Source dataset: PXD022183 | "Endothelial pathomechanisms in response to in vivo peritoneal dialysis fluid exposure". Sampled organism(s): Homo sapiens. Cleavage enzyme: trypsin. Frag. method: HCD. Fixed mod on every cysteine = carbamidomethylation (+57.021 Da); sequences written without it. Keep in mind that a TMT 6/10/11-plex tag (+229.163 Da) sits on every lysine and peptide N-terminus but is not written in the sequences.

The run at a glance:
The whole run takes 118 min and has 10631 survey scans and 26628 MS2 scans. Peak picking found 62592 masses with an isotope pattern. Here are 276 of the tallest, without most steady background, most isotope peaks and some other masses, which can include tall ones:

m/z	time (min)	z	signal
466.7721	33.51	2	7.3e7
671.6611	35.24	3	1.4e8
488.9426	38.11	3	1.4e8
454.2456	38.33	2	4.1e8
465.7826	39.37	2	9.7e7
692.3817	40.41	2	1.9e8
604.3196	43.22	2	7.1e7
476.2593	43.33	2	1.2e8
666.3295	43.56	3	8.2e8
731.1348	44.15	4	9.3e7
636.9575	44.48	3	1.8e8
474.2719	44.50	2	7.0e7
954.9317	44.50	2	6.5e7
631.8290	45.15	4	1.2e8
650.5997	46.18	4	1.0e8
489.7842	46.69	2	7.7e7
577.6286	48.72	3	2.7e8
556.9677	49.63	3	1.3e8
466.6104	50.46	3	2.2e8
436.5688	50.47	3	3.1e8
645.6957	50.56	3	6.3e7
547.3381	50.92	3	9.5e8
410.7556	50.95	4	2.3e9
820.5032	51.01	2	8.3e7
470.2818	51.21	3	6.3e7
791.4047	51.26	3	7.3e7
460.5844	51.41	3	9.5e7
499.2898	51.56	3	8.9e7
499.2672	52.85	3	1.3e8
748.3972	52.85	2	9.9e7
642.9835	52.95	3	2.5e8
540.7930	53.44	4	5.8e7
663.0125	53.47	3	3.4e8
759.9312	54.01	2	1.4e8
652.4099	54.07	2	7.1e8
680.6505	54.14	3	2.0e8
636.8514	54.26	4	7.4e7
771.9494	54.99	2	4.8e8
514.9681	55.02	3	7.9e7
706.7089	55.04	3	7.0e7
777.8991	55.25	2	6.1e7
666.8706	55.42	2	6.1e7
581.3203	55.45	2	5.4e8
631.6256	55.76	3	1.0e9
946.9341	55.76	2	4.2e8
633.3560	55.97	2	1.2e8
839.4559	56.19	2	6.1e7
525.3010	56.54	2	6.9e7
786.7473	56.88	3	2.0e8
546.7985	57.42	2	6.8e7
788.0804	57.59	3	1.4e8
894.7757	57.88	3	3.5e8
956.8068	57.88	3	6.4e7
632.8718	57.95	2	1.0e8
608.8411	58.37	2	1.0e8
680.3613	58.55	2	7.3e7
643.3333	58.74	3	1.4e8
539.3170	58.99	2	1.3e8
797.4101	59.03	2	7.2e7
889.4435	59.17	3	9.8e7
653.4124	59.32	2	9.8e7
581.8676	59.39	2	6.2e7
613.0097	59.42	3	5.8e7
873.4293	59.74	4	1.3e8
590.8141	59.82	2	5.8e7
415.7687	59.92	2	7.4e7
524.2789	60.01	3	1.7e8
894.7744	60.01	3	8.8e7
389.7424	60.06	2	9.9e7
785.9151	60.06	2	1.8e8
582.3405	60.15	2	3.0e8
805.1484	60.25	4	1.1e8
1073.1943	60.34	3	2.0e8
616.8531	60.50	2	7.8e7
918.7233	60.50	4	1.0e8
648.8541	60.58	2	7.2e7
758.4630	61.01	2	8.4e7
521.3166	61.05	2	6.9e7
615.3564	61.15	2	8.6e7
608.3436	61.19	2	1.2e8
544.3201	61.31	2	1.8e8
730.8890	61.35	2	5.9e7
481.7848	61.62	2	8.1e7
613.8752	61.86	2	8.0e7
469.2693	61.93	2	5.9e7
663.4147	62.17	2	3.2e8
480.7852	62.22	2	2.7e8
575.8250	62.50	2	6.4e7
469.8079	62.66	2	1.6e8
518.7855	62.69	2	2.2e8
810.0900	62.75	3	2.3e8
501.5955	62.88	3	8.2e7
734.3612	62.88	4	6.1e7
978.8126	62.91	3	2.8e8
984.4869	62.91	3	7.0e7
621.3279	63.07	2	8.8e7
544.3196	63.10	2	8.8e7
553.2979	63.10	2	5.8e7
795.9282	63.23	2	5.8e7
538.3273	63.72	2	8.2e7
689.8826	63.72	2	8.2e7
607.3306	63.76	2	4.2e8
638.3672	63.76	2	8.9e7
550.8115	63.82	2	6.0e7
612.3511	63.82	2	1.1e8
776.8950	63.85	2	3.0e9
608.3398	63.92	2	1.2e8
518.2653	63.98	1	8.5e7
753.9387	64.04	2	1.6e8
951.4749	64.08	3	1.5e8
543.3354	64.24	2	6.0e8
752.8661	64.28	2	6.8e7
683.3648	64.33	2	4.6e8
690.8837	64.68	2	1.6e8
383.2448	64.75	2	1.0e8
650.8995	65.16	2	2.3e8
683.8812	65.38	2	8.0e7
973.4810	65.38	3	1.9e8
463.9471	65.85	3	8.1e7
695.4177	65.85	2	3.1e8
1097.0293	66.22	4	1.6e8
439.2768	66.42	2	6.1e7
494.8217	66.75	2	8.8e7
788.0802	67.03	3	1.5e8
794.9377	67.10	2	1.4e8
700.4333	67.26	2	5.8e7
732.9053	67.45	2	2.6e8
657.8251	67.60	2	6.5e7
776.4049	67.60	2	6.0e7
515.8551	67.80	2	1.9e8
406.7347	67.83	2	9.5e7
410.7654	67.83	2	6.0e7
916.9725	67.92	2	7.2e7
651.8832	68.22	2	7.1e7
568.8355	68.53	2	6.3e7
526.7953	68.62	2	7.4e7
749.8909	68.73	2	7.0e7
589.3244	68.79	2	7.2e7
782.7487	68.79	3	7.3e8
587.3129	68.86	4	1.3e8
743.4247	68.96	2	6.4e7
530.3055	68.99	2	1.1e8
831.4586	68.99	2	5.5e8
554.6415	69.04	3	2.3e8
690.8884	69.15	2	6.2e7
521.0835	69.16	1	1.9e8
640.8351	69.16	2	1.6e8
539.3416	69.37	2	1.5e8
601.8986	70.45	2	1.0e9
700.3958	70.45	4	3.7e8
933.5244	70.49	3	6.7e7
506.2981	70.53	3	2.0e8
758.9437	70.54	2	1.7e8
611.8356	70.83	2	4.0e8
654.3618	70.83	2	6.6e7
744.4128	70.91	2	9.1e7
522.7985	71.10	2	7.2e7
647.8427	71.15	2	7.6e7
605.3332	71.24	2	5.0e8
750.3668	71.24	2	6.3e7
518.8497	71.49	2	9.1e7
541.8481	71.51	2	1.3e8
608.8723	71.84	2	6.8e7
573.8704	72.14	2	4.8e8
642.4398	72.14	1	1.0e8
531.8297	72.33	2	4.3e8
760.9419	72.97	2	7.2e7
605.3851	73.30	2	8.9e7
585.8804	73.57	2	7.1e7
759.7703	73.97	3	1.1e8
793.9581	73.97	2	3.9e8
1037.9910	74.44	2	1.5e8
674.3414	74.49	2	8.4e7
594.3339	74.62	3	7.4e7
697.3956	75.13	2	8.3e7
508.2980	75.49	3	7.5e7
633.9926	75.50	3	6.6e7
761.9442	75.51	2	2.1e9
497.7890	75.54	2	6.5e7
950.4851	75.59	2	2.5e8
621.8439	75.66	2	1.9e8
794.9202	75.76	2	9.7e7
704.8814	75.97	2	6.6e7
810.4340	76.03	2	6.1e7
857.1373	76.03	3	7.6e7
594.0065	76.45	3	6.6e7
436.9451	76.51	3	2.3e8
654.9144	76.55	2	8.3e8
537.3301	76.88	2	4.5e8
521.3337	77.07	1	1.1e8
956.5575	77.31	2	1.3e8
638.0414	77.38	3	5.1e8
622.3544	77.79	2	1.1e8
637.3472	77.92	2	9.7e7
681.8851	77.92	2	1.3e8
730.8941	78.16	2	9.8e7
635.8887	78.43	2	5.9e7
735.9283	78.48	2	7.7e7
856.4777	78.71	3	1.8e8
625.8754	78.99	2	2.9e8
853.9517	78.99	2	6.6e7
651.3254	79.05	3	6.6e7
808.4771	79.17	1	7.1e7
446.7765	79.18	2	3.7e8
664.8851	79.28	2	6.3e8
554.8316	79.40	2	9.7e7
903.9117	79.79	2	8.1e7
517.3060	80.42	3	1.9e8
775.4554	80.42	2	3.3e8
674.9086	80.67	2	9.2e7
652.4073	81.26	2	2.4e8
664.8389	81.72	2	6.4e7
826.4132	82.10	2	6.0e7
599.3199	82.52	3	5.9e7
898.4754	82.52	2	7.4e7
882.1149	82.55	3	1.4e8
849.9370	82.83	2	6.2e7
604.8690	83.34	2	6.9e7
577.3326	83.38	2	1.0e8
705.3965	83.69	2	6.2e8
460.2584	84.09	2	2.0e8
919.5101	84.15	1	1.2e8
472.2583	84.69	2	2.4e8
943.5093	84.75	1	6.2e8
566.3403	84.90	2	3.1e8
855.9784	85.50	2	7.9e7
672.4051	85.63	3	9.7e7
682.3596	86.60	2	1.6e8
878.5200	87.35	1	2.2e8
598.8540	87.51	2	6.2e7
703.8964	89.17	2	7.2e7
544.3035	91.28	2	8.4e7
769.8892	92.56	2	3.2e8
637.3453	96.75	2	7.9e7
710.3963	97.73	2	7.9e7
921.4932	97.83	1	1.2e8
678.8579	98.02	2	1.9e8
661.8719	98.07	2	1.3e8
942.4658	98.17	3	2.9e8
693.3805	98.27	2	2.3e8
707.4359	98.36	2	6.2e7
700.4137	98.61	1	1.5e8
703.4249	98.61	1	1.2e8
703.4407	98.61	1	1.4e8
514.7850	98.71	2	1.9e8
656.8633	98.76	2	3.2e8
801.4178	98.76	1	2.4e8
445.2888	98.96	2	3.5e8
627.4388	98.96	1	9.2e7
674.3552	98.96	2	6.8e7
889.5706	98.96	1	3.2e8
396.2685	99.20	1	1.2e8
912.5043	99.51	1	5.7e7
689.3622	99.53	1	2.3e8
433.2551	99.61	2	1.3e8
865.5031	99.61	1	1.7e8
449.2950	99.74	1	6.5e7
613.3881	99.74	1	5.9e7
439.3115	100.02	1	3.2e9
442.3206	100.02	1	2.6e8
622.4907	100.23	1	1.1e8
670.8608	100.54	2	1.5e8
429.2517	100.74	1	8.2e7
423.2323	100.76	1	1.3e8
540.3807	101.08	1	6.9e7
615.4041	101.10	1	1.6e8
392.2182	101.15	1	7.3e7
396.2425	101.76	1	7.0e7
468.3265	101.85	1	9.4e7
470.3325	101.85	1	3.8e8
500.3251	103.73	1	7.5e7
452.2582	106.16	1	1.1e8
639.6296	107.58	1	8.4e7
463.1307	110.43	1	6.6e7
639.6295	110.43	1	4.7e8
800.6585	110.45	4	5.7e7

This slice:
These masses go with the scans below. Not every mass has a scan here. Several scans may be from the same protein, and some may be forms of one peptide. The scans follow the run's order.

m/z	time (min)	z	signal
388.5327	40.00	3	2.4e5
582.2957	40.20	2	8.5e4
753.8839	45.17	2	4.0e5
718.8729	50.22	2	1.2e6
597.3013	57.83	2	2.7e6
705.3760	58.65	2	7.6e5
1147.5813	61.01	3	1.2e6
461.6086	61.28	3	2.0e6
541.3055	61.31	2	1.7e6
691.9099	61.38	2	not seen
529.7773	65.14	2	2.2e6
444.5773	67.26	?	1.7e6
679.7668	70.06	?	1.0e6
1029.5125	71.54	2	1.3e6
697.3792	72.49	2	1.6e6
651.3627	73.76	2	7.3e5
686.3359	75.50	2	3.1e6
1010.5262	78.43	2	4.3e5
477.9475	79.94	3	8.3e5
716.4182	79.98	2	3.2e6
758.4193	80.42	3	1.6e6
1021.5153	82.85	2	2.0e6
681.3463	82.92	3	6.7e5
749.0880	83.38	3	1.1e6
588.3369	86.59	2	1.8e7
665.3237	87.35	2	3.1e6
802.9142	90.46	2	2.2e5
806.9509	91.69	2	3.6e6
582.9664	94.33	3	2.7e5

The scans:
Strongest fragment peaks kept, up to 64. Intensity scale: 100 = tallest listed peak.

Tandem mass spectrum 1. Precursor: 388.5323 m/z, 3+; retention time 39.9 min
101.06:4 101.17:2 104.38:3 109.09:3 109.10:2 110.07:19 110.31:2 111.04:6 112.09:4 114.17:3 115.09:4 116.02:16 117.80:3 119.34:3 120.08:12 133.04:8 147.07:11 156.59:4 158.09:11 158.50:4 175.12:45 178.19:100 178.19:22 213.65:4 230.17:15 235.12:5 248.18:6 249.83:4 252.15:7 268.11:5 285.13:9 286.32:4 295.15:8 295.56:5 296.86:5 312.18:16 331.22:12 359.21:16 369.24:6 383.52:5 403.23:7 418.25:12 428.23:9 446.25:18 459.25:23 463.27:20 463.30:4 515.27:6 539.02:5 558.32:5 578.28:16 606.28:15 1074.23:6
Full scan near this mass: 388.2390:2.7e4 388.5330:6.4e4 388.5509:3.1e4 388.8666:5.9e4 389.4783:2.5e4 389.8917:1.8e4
Matches:
  ESCVFHR [confident, 99%]
Source protein: Carboxy-terminal domain RNA polymerase II polypeptide A small phosphatase 1 (CTDSP1, Q9GZU7) (or a close relative)
Peaks accounted for: {"y1": 175.12, "y2": 312.18, "y2++": 156.59, "y3": 459.25, "y4": 558.32, "b1": 359.21, "b2": 446.25, "b3": 606.28, "y1-NH3": 158.09, "y2-NH3": 295.15, "b2-H2O": 428.23, "a1": 331.22, "a2": 418.25, "a3": 578.28, "int FH": 285.13, "imm. H": 110.07, "imm. R-NH3": 112.09, "imm. F": 120.08, "imm. C(cam)": 133.04, "cleaved tag": 230.17}

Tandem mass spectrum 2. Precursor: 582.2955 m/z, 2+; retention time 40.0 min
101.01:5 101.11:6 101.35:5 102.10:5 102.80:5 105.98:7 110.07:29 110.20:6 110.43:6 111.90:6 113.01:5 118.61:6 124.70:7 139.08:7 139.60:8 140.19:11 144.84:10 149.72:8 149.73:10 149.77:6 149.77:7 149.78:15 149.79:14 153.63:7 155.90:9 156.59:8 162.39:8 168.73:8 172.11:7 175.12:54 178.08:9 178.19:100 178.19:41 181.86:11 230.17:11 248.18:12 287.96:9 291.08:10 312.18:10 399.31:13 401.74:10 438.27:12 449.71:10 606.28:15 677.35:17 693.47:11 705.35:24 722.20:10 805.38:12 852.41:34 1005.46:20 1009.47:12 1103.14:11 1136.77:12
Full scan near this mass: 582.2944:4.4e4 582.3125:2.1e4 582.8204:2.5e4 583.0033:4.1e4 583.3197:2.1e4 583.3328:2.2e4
The same neutral mass as scan 1, at another charge and at about the same time. The peaks in common include that scan's b3, y1 and y2.
Matches:
  ESCVFHR [fairly confident, 95%]
Source protein: Carboxy-terminal domain RNA polymerase II polypeptide A small phosphatase 1 (CTDSP1, Q9GZU7) (or a close relative)
Peaks accounted for: {"y1": 175.12, "y2": 312.18, "y6": 805.38, "b3": 606.28, "b4": 705.35, "b5": 852.41, "a4": 677.35, "imm. H": 110.07, "cleaved tag": 230.17}

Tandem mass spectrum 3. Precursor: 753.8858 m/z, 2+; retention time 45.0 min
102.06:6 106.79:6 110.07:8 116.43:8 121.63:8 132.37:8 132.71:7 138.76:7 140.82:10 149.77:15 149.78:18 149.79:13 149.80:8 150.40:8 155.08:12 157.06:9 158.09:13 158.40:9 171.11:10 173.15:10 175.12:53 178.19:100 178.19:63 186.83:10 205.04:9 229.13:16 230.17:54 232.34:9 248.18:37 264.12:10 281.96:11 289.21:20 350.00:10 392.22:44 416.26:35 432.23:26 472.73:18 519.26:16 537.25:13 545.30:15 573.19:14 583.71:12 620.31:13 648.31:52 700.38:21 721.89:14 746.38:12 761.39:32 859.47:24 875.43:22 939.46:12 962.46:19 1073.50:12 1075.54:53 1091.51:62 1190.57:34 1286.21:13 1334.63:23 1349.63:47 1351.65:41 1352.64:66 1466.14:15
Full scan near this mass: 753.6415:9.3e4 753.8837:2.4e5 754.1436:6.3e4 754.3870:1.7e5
Matches:
  SDSELNSEVAAR [confident, 99%]
Source protein: Plasma membrane ascorbate-dependent reductase CYBRD1 (CYBRD1, Q53TN4)
Peaks accounted for: {"y1": 175.12, "y4": 416.26, "y5": 545.30, "y7": 746.38, "y8": 859.47, "y10": 1075.54, "b2": 432.23, "b3": 519.26, "b4": 648.31, "b5": 761.39, "b6": 875.43, "b7": 962.46, "b8": 1091.51, "b9": 1190.57, "y1-NH3": 158.09, "y2-NH3": 229.13, "b8-H2O": 1073.50, "a1": 289.21, "a4": 620.31, "imm. E": 102.06, "cleaved tag": 230.17}

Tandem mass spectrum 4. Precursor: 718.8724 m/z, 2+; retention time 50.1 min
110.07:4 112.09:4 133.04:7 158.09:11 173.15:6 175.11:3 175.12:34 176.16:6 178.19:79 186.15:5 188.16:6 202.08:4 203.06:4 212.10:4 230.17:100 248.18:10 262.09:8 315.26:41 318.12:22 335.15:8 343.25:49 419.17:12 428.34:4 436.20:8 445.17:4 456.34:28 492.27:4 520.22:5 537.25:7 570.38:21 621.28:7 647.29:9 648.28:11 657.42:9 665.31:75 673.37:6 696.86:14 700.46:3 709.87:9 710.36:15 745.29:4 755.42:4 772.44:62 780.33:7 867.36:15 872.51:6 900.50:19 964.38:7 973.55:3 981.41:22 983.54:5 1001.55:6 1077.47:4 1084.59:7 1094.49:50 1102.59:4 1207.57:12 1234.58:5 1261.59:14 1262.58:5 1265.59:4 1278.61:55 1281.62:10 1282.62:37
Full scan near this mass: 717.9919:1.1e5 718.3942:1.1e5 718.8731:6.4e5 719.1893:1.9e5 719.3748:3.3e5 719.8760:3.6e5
Matches:
  ILNSDQTTCR [confident, 99%]
Source protein: Matrilin-2 (MATN2, O00339)
Peaks accounted for: {"y1": 175.12, "y2": 335.15, "y3": 436.20, "y4": 537.25, "y5": 665.31, "y6": 780.33, "y7": 867.36, "y8": 981.41, "y9": 1094.49, "b1": 343.25, "b2": 456.34, "b3": 570.38, "b4": 657.42, "b5": 772.44, "b6": 900.50, "b7": 1001.55, "b8": 1102.59, "y1-NH3": 158.09, "y2-NH3": 318.12, "y3-NH3": 419.17, "y4-NH3": 520.22, "y5-H2O": 647.29, "y5-NH3": 648.28, "y8-NH3": 964.38, "y9-NH3": 1077.47, "b5-NH3": 755.42, "b7-H2O": 983.54, "b8-H2O": 1084.59, "a1": 315.26, "a2": 428.34, "a6": 872.51, "a7": 973.55, "prec-H2O++": 709.87, "prec-NH3++": 710.36, "int NS": 202.08, "int TC": 262.09, "int NSDQ": 445.17, "imm. R-NH3": 112.09, "imm. C(cam)": 133.04, "cleaved tag": 230.17}

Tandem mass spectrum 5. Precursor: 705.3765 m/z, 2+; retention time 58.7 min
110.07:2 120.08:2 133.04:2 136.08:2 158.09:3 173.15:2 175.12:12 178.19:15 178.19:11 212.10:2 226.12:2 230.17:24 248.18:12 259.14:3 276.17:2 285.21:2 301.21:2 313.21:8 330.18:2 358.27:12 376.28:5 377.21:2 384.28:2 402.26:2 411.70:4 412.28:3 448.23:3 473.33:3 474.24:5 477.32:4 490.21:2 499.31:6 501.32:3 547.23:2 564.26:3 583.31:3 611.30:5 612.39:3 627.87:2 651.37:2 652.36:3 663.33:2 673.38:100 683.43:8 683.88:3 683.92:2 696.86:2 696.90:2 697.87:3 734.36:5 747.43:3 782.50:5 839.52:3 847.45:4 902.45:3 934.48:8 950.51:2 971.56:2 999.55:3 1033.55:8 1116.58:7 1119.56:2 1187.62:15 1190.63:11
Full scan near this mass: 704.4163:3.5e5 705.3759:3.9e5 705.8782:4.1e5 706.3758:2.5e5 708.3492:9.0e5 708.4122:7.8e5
Matches:
  M[Oxidation]VSIAVGCATR [confident, 99%]
Source protein: Transketolase (TKT, P29401)
Peaks accounted for: {"y1": 175.12, "y2": 276.17, "y5": 564.26, "y6": 663.33, "y7": 734.36, "y8": 847.45, "y9": 934.48, "y10": 1033.55, "b1": 377.21, "b5": 747.43, "y1-NH3": 158.09, "y2-NH3": 259.14, "y3-NH3": 330.18, "y4-NH3": 490.21, "y5-NH3": 547.23, "b2-CH4SO": 412.28, "b3-CH4SO": 499.31, "b4-CH4SO": 612.39, "b5-CH4SO": 683.43, "b6-CH4SO": 782.50, "b7-CH4SO": 839.52, "b8-CH4SO": 999.55, "b9-H2O": 1116.58, "prec-CH4SO++": 673.38, "prec-NH3++": 696.86, "imm. C(cam)": 133.04, "cleaved tag": 230.17}

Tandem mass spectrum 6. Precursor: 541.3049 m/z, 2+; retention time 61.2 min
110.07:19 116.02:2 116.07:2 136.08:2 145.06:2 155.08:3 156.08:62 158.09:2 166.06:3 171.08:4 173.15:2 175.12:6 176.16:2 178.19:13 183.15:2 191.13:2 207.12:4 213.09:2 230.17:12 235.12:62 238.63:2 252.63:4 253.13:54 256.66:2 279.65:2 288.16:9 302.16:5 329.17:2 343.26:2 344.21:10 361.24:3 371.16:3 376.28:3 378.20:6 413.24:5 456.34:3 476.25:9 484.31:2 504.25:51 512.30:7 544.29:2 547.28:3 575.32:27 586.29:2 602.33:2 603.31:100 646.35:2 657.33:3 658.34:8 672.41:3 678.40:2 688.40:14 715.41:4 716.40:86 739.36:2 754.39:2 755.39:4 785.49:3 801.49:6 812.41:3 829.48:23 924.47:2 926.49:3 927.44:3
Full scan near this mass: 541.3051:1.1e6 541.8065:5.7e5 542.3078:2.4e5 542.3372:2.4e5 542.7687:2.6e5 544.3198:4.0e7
Matches:
  NCVILPH [confident, 98%]
Source protein: Glyoxylate reductase/hydroxypyruvate reductase (GRHPR, Q9UBQ7)
Peaks accounted for: {"y1": 156.08, "y2": 253.13, "b1": 344.21, "b2": 504.25, "b3": 603.31, "b4": 716.40, "b5": 829.48, "y2-H2O": 235.12, "b3-NH3": 586.29, "a2": 476.25, "a3": 575.32, "a4": 688.40, "a5": 801.49, "imm. H": 110.07, "cleaved tag": 230.17}

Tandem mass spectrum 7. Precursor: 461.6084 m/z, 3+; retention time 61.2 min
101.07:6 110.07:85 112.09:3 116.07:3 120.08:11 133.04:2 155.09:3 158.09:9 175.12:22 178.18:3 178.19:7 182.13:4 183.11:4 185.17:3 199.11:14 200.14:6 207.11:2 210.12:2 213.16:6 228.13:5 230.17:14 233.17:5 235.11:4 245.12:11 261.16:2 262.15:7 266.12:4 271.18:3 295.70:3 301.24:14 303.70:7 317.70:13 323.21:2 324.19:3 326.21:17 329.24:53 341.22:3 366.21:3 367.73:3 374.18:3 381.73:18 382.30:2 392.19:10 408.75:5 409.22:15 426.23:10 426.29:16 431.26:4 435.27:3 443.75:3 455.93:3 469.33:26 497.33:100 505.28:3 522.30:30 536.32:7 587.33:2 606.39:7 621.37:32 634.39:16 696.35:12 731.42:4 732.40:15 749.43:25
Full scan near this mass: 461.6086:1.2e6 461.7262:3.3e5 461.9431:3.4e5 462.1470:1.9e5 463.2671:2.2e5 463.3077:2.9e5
Matches:
  VPAHQVLFSR [confident, 99%]
Source protein: Dysferlin (DYSF, O75923)
Peaks accounted for: {"y1": 175.12, "y2": 262.15, "y3": 409.22, "y4": 522.30, "y5": 621.37, "y6": 749.43, "y7++": 443.75, "b1": 329.24, "b2": 426.29, "b3": 497.33, "b4": 634.39, "b4++": 317.70, "b5++": 381.73, "b6++": 431.26, "y1-NH3": 158.09, "y2-NH3": 245.12, "y3-NH3": 392.19, "y4-NH3": 505.28, "y6-H2O": 731.42, "y6-NH3": 732.40, "y6-H2O++": 366.21, "a1": 301.24, "a3": 469.33, "a4": 606.39, "prec-NH3+++": 455.93, "int VL-CO": 185.17, "int QV-CO": 200.14, "int FS-CO": 207.11, "int VL": 213.16, "int QV": 228.13, "int LF-CO": 233.17, "int FS": 235.11, "int LF": 261.16, "int HQ": 266.12, "int QVL": 341.22, "imm. Q": 101.07, "imm. H": 110.07, "imm. R-NH3": 112.09, "imm. F": 120.08, "cleaved tag": 230.17}

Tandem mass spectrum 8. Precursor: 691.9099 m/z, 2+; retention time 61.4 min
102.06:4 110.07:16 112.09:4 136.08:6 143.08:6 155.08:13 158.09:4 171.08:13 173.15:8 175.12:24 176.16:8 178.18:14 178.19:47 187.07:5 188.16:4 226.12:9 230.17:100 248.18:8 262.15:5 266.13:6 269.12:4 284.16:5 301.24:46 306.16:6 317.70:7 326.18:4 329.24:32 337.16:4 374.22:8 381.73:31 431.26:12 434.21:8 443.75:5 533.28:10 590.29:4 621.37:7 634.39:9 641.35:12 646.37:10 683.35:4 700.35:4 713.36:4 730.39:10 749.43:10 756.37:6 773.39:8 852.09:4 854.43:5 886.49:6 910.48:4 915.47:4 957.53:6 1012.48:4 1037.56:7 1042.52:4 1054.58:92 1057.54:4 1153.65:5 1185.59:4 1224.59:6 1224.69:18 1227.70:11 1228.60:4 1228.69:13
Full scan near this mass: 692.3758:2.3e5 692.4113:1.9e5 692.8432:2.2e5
Same neutral mass as scan 7, at another charge and at about the same time. Recurring here: that scan's b4, b5++, b6++, y1, y2, y5, y6 and y7++.
Matches:
  VPAHQVLFSR [confident, 99%]
Source protein: Dysferlin (DYSF, O75923)
Peaks accounted for: {"y1": 175.12, "y2": 262.15, "y5": 621.37, "y6": 749.43, "y7": 886.49, "y7++": 443.75, "y8": 957.53, "y9": 1054.58, "b1": 329.24, "b4": 634.39, "b5++": 381.73, "b6++": 431.26, "y1-NH3": 158.09, "y9-NH3": 1037.56, "a1": 301.24, "int HQ": 266.13, "int PAH": 306.16, "int AHQ": 337.16, "int PAHQ": 434.21, "int PAHQV": 533.28, "int PAHQVL": 646.37, "imm. H": 110.07, "imm. R-NH3": 112.09, "cleaved tag": 230.17}

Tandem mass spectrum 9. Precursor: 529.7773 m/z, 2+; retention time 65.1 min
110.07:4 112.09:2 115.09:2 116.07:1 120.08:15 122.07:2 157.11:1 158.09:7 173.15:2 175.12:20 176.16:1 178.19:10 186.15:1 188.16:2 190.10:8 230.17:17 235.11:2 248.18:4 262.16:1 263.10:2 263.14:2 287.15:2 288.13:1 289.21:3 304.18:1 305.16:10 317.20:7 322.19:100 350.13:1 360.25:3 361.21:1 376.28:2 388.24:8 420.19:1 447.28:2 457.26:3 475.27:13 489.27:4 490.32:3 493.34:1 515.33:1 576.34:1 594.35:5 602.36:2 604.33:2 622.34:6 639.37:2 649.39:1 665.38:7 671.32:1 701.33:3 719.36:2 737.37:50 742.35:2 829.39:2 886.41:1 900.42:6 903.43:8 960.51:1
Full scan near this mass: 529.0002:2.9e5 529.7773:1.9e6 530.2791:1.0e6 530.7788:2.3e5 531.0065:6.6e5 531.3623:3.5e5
Matches:
  SASFDFR [confident, 99%]
Source protein: Aminoacylase-1 (ACY1, Q03154)
Peaks accounted for: {"y1": 175.12, "y2": 322.19, "y5": 671.32, "y6": 742.35, "b1": 317.20, "b2": 388.24, "b3": 475.27, "b4": 622.34, "b5": 737.37, "y1-H2O": 157.11, "y1-NH3": 158.09, "y2-H2O": 304.18, "y2-NH3": 305.16, "y3-NH3": 420.19, "b3-H2O": 457.26, "b4-H2O": 604.33, "b5-H2O": 719.36, "a1": 289.21, "a2": 360.25, "a3": 447.28, "a4": 594.35, "int SF": 235.11, "int FD": 263.10, "int SFD": 350.13, "imm. R-NH3": 112.09, "imm. F": 120.08, "cleaved tag": 230.17}

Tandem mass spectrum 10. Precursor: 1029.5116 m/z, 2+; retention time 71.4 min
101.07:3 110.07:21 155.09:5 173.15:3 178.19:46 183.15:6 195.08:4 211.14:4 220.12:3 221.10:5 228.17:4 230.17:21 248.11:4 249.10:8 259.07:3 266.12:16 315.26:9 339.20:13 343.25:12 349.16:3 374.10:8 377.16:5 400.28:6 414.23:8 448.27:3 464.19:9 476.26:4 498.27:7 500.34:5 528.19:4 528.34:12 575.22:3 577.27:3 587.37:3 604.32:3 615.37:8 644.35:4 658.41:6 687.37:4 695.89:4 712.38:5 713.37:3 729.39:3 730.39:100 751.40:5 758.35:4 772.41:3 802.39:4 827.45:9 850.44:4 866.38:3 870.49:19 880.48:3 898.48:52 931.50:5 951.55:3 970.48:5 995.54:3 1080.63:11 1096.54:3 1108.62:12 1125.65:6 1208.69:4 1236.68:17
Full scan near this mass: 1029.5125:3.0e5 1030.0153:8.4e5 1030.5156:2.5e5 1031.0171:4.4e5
Matches:
  LGQSDPAPLQHQM[Oxidation]DIY [confident, 99%]
Source protein: Transketolase (TKT, P29401)
Peaks accounted for: {"b1": 343.25, "b2": 400.28, "b3": 528.34, "b4": 615.37, "b5": 730.39, "b6": 827.45, "b7": 898.48, "b8": 995.54, "b9": 1108.62, "b10": 1236.68, "b11++": 687.37, "b12++": 751.40, "y6-CH4SO": 758.35, "y9-CH4SO": 1096.54, "b5-H2O": 712.38, "b5-NH3": 713.37, "b7-H2O": 880.48, "a1": 315.26, "a3": 500.34, "a4": 587.37, "a7": 870.49, "a9": 1080.63, "a10": 1208.69, "int PL-CO": 183.15, "int PL": 211.14, "int QH": 266.12, "int PLQ": 339.20, "int PLQH": 476.26, "int HQM[Oxidation]D": 528.19, "int PLQHQ": 604.32, "int PAPLQH": 644.35, "imm. Q": 101.07, "imm. H": 110.07, "cleaved tag": 230.17}

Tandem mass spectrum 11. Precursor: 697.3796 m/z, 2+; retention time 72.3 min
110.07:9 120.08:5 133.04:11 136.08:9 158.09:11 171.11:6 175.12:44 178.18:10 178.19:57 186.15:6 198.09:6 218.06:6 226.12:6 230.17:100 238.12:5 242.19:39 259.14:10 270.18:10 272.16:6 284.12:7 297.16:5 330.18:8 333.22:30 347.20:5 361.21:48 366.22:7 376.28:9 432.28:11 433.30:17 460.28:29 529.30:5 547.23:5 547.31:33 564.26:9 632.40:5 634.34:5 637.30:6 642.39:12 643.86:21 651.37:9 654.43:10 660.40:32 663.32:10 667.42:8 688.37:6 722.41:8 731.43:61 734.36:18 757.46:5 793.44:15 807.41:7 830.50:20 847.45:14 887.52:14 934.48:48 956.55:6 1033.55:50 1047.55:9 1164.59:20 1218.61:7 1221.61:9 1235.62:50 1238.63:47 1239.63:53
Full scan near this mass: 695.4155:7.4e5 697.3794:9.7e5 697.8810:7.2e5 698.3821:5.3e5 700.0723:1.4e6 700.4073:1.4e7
Compared with scan 5, the neutral mass is about 15.99 Da lighter. The peaks in common include scan 5's y1, y5, y6, y7, y8, y9 and y10. Moved by the same mass: that scan's b1 to 361.21, b5 to 731.43.
Matches:
  MVSIAVGCATR [confident, 99%]
Source protein: Transketolase (TKT, P29401)
Peaks accounted for: {"y1": 175.12, "y3": 347.20, "y5": 564.26, "y6": 663.32, "y7": 734.36, "y8": 847.45, "y9": 934.48, "y10": 1033.55, "b1": 361.21, "b2": 460.28, "b3": 547.31, "b4": 660.40, "b5": 731.43, "b6": 830.50, "b7": 887.52, "b8": 1047.55, "y1-NH3": 158.09, "y2-NH3": 259.14, "y3-NH3": 330.18, "y5-NH3": 547.23, "b3-H2O": 529.30, "b4-H2O": 642.39, "a1": 333.22, "a2": 432.28, "a4": 632.40, "prec-H2O++": 688.37, "int AV": 171.11, "int GC": 218.06, "int SIA": 272.16, "imm. C(cam)": 133.04, "cleaved tag": 230.17}

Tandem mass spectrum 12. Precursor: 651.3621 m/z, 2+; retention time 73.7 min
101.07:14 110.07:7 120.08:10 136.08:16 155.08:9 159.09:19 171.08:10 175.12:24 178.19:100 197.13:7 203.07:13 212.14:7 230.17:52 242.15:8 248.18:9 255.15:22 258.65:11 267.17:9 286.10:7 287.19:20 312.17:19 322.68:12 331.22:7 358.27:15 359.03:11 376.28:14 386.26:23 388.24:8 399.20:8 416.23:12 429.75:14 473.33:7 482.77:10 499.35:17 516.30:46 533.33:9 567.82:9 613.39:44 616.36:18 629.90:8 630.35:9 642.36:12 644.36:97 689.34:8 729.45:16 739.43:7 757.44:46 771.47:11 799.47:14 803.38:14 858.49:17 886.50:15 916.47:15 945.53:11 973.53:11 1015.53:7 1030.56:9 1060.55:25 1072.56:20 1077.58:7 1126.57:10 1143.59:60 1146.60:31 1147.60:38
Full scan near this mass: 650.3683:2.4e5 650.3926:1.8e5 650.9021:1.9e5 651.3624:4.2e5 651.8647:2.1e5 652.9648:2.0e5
Matches:
  GVLNWSSGPR [confident, 99%]
Source protein: Elongator complex protein 2 (ELP2, Q6IA86)
Peaks accounted for: {"y1": 175.12, "y4": 416.23, "y6": 689.34, "y7": 803.38, "y8": 916.47, "y9": 1015.53, "b1": 287.19, "b2": 386.26, "b3": 499.35, "b4": 613.39, "b5": 799.47, "b6": 886.50, "b7": 973.53, "b8": 1030.56, "y2-NH3": 255.15, "y3-NH3": 312.17, "y4-NH3": 399.20, "a2": 358.27, "a5": 771.47, "a7": 945.53, "prec-H2O++": 642.36, "imm. W": 159.09, "cleaved tag": 230.17}

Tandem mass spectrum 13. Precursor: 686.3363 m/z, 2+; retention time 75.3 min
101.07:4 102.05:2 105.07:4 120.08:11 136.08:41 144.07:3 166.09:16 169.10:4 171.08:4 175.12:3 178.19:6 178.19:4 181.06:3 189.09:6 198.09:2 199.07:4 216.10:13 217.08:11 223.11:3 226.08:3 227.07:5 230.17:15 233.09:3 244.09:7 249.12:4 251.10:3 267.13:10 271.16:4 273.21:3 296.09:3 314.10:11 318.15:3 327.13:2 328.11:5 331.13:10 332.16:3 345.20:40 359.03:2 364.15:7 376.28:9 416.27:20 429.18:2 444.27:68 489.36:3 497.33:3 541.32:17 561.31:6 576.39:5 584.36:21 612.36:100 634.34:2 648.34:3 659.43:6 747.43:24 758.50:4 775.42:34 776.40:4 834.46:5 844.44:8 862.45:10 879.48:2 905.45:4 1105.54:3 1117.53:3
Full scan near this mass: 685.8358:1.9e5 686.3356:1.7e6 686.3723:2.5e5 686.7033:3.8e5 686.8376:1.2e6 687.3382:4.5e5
Matches:
  DVPAYSQDTF [confident, 99%]
Source protein: Dolichyl-diphosphooligosaccharide--protein glycosyltransferase subunit 1 (RPN1, P04843)
Peaks accounted for: {"y1": 166.09, "y2": 267.13, "b1": 345.20, "b2": 444.27, "b3": 541.32, "b4": 612.36, "b5": 775.42, "b6": 862.45, "b8": 1105.54, "y2-H2O": 249.12, "y3-H2O": 364.15, "b6-H2O": 844.44, "a2": 416.27, "a4": 584.36, "a5": 747.43, "a6": 834.46, "int PA": 169.10, "int DT-CO": 189.09, "int SQ-H2O": 198.09, "int DT-H2O": 199.07, "int SQ": 216.10, "int DT": 217.08, "int YS-CO": 223.11, "int YS-H2O": 233.09, "int QD": 244.09, "int YS": 251.10, "int SQD": 331.13, "int PAY": 332.16, "imm. Q": 101.07, "imm. F": 120.08, "imm. Y": 136.08, "cleaved tag": 230.17}

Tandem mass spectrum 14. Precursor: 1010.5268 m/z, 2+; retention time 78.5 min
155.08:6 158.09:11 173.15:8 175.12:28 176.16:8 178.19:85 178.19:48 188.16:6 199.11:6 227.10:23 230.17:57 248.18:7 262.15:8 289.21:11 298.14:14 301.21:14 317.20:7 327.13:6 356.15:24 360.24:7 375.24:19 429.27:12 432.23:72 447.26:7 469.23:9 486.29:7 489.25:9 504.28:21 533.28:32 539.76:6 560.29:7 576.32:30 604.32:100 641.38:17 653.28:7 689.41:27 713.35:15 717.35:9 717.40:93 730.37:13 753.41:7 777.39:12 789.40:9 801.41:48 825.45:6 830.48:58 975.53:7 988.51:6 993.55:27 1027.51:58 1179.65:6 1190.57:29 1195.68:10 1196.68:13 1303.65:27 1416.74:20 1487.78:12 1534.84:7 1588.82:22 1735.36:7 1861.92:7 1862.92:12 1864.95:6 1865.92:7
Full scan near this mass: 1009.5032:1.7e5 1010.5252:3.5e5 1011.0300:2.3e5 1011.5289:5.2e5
Matches:
  SDTAIIYPEAPEELSR [confident, 99%]
Source protein: Zinc finger E-box-binding homeobox 2 (ZEB2, O60315)
Peaks accounted for: {"y1": 175.12, "y2": 262.15, "y3": 375.24, "y4": 504.28, "y6": 730.37, "y7": 801.41, "y9": 1027.51, "y10": 1190.57, "y11": 1303.65, "y12": 1416.74, "y13": 1487.78, "y14": 1588.82, "b1": 317.20, "b2": 432.23, "b3": 533.28, "b4": 604.32, "b5": 717.40, "b6": 830.48, "b7": 993.55, "y1-NH3": 158.09, "y6-NH3": 713.35, "b7-H2O": 975.53, "a1": 289.21, "a4": 576.32, "a5": 689.41, "int PE-CO": 199.11, "int PE": 227.10, "int PEA": 298.14, "int PEE": 356.15, "int PEEL": 469.23, "int PEAPEE": 653.28, "cleaved tag": 230.17}

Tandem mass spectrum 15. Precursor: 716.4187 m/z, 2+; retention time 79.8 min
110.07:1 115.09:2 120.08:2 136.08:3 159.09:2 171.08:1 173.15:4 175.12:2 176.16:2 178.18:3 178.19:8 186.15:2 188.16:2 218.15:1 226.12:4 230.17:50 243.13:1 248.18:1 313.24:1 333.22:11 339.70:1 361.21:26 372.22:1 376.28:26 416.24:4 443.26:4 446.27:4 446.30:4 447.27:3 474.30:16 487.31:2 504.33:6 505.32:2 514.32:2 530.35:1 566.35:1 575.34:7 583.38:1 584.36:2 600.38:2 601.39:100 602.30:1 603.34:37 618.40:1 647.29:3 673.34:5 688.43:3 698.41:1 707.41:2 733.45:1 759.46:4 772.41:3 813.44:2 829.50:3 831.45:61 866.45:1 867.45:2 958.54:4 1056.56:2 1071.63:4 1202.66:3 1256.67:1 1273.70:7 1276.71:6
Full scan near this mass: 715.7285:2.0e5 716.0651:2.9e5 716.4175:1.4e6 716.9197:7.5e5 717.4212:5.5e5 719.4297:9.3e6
Matches:
  MLEIDPQK [confident, 99%]
Source protein: Acetyl-CoA acetyltransferase, mitochondrial (ACAT1, P24752)
Peaks accounted for: {"y1": 376.28, "y2": 504.33, "y3": 601.39, "y5": 829.50, "y6": 958.54, "y7": 1071.63, "b1": 361.21, "b2": 474.30, "b3": 603.34, "b5": 831.45, "b7": 1056.56, "y2-NH3": 487.31, "y3-H2O": 583.38, "y3-NH3": 584.36, "b4-H2O": 698.41, "b5-H2O": 813.44, "a1": 333.22, "a2": 446.30, "a3": 575.34, "prec-H2O++": 707.41, "int PQ": 226.12, "int LE": 243.13, "cleaved tag": 230.17}

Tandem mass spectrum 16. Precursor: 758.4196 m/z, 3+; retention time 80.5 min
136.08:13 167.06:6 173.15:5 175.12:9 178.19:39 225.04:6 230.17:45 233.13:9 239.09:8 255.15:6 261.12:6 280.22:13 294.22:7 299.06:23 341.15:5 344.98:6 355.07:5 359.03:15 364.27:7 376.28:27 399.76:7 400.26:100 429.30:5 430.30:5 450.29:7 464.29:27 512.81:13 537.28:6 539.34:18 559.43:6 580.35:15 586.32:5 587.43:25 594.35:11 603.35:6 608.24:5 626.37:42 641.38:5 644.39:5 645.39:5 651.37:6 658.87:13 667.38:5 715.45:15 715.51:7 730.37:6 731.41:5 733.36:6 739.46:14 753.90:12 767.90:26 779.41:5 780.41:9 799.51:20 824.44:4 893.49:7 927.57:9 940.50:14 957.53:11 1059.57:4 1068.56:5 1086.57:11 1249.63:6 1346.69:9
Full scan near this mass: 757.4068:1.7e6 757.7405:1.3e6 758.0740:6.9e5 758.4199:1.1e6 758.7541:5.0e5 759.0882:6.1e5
Matches:
  KPDQPYEW[Dioxidation]LSYK [fairly confident, 90%]
Source protein: Long-chain-fatty-acid--CoA ligase 1 (ACSL1, P33121)
Peaks accounted for: {"y1": 376.28, "y2": 539.34, "y3": 626.37, "y4": 739.46, "y5": 957.53, "y6": 1086.57, "y7": 1249.63, "y8": 1346.69, "b1": 587.43, "b1++": 294.22, "b3": 799.51, "b3++": 400.26, "b4": 927.57, "b4++": 464.29, "b5++": 512.81, "b6++": 594.35, "b7++": 658.87, "b8++": 767.90, "b9++": 824.44, "y5-NH3": 940.50, "y6-H2O": 1068.56, "a1": 559.43, "int PY-CO": 233.13, "int PY": 261.12, "int PDQ": 341.15, "int PYEW[Dioxidation]": 608.24, "imm. Y": 136.08, "cleaved tag": 230.17}

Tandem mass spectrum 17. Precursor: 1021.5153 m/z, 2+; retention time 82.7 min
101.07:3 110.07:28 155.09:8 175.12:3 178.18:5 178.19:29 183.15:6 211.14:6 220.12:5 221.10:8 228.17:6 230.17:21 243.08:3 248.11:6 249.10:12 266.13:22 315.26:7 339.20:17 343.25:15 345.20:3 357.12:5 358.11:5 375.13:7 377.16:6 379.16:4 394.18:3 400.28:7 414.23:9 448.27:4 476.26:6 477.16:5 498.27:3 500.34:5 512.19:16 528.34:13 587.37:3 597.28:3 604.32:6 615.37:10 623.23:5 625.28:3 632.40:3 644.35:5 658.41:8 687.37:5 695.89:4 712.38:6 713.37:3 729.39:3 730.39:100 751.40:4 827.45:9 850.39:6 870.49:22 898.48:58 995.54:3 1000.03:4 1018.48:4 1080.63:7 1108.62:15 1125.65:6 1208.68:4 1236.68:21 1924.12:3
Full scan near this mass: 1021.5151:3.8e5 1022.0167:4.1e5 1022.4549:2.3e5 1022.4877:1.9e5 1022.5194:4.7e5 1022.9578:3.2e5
Against scan 10, the neutral mass is about 15.99 Da lighter. Shared peaks include scan 10's b5, b6, b7, b8, b9, b10, b11++ and b12++.
Matches:
  LGQSDPAPLQHQMDIY [confident, 99%]
Source protein: Transketolase (TKT, P29401)
Peaks accounted for: {"y15++": 850.39, "b1": 343.25, "b2": 400.28, "b3": 528.34, "b4": 615.37, "b5": 730.39, "b6": 827.45, "b7": 898.48, "b8": 995.54, "b9": 1108.62, "b10": 1236.68, "b11++": 687.37, "b12++": 751.40, "b5-H2O": 712.38, "b5-NH3": 713.37, "a1": 315.26, "a3": 500.34, "a4": 587.37, "a7": 870.49, "a9": 1080.63, "a10": 1208.68, "int PL-CO": 183.15, "int PL": 211.14, "int QH": 266.13, "int PLQ": 339.20, "int QMD": 375.13, "int QHQ": 394.18, "int PLQH": 476.26, "int HQMD": 512.19, "int PLQHQ": 604.32, "int PAPLQH": 644.35, "imm. Q": 101.07, "imm. H": 110.07, "cleaved tag": 230.17}

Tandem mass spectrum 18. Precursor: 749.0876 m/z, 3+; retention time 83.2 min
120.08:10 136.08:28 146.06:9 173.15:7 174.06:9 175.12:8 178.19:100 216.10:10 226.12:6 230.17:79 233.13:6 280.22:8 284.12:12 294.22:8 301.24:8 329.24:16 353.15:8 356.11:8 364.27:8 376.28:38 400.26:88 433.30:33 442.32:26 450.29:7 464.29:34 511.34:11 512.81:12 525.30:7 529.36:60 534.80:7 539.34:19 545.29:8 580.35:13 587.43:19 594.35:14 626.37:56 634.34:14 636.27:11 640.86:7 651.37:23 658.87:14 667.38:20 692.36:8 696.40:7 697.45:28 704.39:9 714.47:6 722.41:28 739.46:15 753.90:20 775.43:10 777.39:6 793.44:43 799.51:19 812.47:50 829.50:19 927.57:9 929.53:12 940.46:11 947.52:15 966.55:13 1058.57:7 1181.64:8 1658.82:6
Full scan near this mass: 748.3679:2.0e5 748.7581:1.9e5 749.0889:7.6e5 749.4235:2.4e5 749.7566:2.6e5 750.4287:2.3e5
Relative to scan 16, this peptide measures about 28.00 Da lighter. Recurring here: scan 16's b4++, b5++, b6++, b7++, y1, y2, y3 and y4. Moved by the same mass, divided by the ion's charge: scan 16's b8++ to 753.90, y5 to 929.53, y6 to 1058.57.
Matches:
  KPDQPYEW[Trp->Kynurenin]LSYK [fairly confident, 90%]
Source protein: Long-chain-fatty-acid--CoA ligase 1 (ACSL1, P33121)
Peaks accounted for: {"y1": 376.28, "y2": 539.34, "y3": 626.37, "y4": 739.46, "y5": 929.53, "y6": 1058.57, "y11": 1658.82, "b1": 587.43, "b1++": 294.22, "b3": 799.51, "b3++": 400.26, "b4": 927.57, "b4++": 464.29, "b5++": 512.81, "b6++": 594.35, "b7++": 658.87, "b8++": 753.90, "imm. Y": 136.08, "cleaved tag": 230.17}

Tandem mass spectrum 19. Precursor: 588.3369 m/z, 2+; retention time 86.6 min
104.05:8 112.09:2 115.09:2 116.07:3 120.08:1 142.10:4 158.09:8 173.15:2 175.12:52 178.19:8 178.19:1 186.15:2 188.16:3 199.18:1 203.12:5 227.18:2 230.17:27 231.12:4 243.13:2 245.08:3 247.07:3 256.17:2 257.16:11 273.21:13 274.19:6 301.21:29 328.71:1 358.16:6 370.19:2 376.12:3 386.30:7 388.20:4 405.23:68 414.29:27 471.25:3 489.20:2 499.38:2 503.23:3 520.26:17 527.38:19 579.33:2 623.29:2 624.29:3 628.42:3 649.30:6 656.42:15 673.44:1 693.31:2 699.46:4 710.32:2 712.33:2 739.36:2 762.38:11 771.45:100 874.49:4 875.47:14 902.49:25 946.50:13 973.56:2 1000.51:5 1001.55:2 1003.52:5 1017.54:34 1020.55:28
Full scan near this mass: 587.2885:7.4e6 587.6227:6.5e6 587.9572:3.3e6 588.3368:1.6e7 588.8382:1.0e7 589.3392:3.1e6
Matches:
  AILEDMVR [confident, 99%]
Source protein: Long-chain-fatty-acid--CoA ligase 1 (ACSL1, P33121) (or a close relative)
Peaks accounted for: {"y1": 175.12, "y2": 274.19, "y3": 405.23, "y4": 520.26, "y5": 649.30, "y6": 762.38, "y7": 875.47, "b1": 301.21, "b2": 414.29, "b3": 527.38, "b4": 656.42, "b5": 771.45, "b6": 902.49, "b7": 1001.55, "y1-NH3": 158.09, "y2-NH3": 257.16, "y3-NH3": 388.20, "y4-NH3": 503.23, "a1": 273.21, "a2": 386.30, "a3": 499.38, "a4": 628.42, "a6": 874.49, "a7": 973.56, "prec-H2O++": 579.33, "int IL-CO": 199.18, "int MV-CO": 203.12, "int IL": 227.18, "int MV": 231.12, "int LE": 243.13, "int ED": 245.08, "int DM": 247.07, "int LED": 358.16, "int EDM": 376.12, "int ILED": 471.25, "int LEDM": 489.20, "imm. M": 104.05, "imm. R-NH3": 112.09, "cleaved tag": 230.17}

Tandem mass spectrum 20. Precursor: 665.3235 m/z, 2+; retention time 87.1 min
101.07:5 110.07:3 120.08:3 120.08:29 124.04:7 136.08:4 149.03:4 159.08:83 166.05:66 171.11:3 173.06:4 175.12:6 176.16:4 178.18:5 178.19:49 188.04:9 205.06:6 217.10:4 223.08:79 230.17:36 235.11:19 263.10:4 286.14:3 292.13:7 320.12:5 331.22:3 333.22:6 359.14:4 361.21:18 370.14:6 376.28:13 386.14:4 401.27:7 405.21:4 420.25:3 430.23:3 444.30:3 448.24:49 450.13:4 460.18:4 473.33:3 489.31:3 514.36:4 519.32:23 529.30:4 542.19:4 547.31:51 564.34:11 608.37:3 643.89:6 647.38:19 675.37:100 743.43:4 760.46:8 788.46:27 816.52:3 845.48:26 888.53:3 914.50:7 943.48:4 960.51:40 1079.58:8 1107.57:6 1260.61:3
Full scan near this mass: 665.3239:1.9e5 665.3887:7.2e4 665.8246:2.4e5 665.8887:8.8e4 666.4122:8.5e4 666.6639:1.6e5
Matches:
  MSVQLGN[Deamidated]FGM[Oxidation] [confident, 99%]
Source protein: Asporin (ASPN, Q9BXN1)
Peaks accounted for: {"y1": 166.05, "y2": 223.08, "y3": 370.14, "y5": 542.19, "b1": 361.21, "b2": 448.24, "b3": 547.31, "b4": 675.37, "b5": 788.46, "b6": 845.48, "b7": 960.51, "b8": 1107.57, "y2-CH4SO": 159.08, "y2-H2O": 205.06, "b2-H2O": 430.23, "b3-H2O": 529.30, "b7-NH3": 943.48, "a1": 333.22, "a2": 420.25, "a3": 519.32, "a4": 647.38, "a5": 760.46, "a8": 1079.58, "int LG": 171.11, "int GN[Deamidated]": 173.06, "int N[Deamidated]F-CO": 235.11, "int N[Deamidated]F": 263.10, "int LGN[Deamidated]": 286.14, "int GN[Deamidated]F": 320.12, "imm. Q": 101.07, "imm. F": 120.08, "cleaved tag": 230.17}

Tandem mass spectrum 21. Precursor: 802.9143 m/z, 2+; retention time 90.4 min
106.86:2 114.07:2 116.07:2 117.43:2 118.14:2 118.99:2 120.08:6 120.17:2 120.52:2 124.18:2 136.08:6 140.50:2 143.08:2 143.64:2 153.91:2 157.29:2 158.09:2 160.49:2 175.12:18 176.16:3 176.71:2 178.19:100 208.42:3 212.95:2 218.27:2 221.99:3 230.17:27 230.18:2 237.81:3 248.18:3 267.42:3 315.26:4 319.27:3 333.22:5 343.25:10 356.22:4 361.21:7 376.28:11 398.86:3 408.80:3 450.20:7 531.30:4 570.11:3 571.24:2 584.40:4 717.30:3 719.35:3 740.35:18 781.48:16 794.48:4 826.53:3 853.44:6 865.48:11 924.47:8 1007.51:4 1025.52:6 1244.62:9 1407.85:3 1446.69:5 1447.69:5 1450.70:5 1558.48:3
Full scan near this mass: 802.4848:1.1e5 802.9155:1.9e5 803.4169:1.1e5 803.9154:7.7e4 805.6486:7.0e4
Matches:
  MYTDLATIYER [confident, 99%]
Source protein: V-type proton ATPase subunit B, brain isoform (ATP6V1B2, P21281) (or a close relative)
Peaks accounted for: {"y1": 175.12, "y7": 865.48, "y10": 1244.62, "b1": 361.21, "b4": 740.35, "b5": 853.44, "b6": 924.47, "b7": 1025.52, "y1-NH3": 158.09, "y3-NH3": 450.20, "b7-H2O": 1007.51, "a1": 333.22, "imm. Y": 136.08, "cleaved tag": 230.17}

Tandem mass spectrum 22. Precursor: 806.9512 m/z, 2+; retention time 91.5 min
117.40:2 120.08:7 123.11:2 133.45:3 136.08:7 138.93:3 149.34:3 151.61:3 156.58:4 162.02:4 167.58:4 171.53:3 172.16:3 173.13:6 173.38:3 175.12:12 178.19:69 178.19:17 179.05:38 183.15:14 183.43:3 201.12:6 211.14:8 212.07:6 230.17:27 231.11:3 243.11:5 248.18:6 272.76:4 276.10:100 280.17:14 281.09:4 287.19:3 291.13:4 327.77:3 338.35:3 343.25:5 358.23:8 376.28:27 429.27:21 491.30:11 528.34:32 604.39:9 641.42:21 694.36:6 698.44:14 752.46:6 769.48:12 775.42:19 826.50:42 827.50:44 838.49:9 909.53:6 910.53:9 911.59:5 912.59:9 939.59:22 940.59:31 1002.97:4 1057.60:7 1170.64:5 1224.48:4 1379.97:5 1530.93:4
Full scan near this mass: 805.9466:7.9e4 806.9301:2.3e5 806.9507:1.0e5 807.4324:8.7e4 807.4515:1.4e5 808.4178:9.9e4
Matches:
  QAVLGAGLPISTPC [confident, 99%]
Source protein: Acetyl-CoA acetyltransferase, mitochondrial (ACAT1, P24752)
Peaks accounted for: {"y1": 179.05, "y2": 276.10, "b1": 358.23, "b2": 429.27, "b3": 528.34, "b4": 641.42, "b5": 698.44, "b6": 769.48, "b7": 826.50, "b8": 939.59, "a8": 911.59, "cleaved tag": 230.17, "b7 M+1": 827.50}

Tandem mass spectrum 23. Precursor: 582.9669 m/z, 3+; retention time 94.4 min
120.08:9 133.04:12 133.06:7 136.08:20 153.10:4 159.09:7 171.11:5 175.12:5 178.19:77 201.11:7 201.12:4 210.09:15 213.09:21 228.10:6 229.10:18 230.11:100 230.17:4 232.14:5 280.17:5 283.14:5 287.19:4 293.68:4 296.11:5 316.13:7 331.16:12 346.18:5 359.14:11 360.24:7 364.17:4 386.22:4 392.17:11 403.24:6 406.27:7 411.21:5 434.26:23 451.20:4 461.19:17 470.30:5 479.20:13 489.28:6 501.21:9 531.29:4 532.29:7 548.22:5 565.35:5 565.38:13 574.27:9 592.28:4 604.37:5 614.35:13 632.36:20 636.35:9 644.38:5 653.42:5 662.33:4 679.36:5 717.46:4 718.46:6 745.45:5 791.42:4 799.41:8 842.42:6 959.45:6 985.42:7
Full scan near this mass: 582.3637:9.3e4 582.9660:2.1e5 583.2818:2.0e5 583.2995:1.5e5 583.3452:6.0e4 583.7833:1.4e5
Matches: none found

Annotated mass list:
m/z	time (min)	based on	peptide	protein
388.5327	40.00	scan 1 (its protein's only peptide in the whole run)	ESCVFHR	CTDSP1 (or a close relative) (rests on one peptide)
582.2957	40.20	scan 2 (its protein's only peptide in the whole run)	ESCVFHR	CTDSP1 (or a close relative) (rests on one peptide)
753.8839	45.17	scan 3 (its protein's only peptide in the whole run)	SDSELNSEVAAR	CYBRD1 (rests on one peptide)
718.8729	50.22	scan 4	ILNSDQTTCR	MATN2
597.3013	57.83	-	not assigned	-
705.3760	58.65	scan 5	M[Oxidation]VSIAVGCATR	TKT
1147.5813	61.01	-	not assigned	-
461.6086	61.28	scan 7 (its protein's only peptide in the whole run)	VPAHQVLFSR	DYSF (rests on one peptide)
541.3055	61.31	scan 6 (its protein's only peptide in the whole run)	NCVILPH	GRHPR (rests on one peptide)
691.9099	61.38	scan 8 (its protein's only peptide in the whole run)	VPAHQVLFSR	DYSF (rests on one peptide)
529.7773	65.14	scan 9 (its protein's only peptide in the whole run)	SASFDFR	ACY1 (rests on one peptide)
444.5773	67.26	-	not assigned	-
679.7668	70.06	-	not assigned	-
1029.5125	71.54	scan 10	LGQSDPAPLQHQM[Oxidation]DIY	TKT
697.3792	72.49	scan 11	MVSIAVGCATR	TKT
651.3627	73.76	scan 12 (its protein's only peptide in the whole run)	GVLNWSSGPR	ELP2 (rests on one peptide)
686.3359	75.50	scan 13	DVPAYSQDTF	RPN1
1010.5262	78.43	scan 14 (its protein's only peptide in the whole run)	SDTAIIYPEAPEELSR	ZEB2 (rests on one peptide)
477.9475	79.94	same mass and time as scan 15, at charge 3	MLEIDPQK	ACAT1
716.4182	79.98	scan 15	MLEIDPQK	ACAT1
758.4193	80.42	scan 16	KPDQPYEW[Dioxidation]LSYK	ACSL1
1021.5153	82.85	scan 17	LGQSDPAPLQHQMDIY	TKT
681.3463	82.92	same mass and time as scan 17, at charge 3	LGQSDPAPLQHQMDIY	TKT
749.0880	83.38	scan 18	KPDQPYEW[Trp->Kynurenin]LSYK	ACSL1
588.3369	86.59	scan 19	AILEDMVR	ACSL1 (or a close relative)
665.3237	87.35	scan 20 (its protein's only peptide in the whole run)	MSVQLGN[Deamidated]FGM[Oxidation]	ASPN (rests on one peptide)
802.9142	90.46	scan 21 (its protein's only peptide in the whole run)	MYTDLATIYER	ATP6V1B2 (or a close relative) (rests on one peptide)
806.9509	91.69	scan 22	QAVLGAGLPISTPC	ACAT1
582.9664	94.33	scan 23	not assigned	-

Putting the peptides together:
- Scans 5, 10, 11 and 17: 2 peptides of Transketolase (TKT, P29401). These scans cover residues 187-202 and 369-379 of its 623 residues.
- Scans 15 and 22: 2 peptides of Acetyl-CoA acetyltransferase, mitochondrial (ACAT1, P24752). These scans cover residues 106-119 and 366-373 of its 427 residues.
- Scans 16, 18 and 19: 2 peptides of Long-chain-fatty-acid--CoA ligase 1 (ACSL1, P33121). These scans cover residues 113-124 and 633-640 of its 698 residues. 1 of the peptides could also come from a close relative.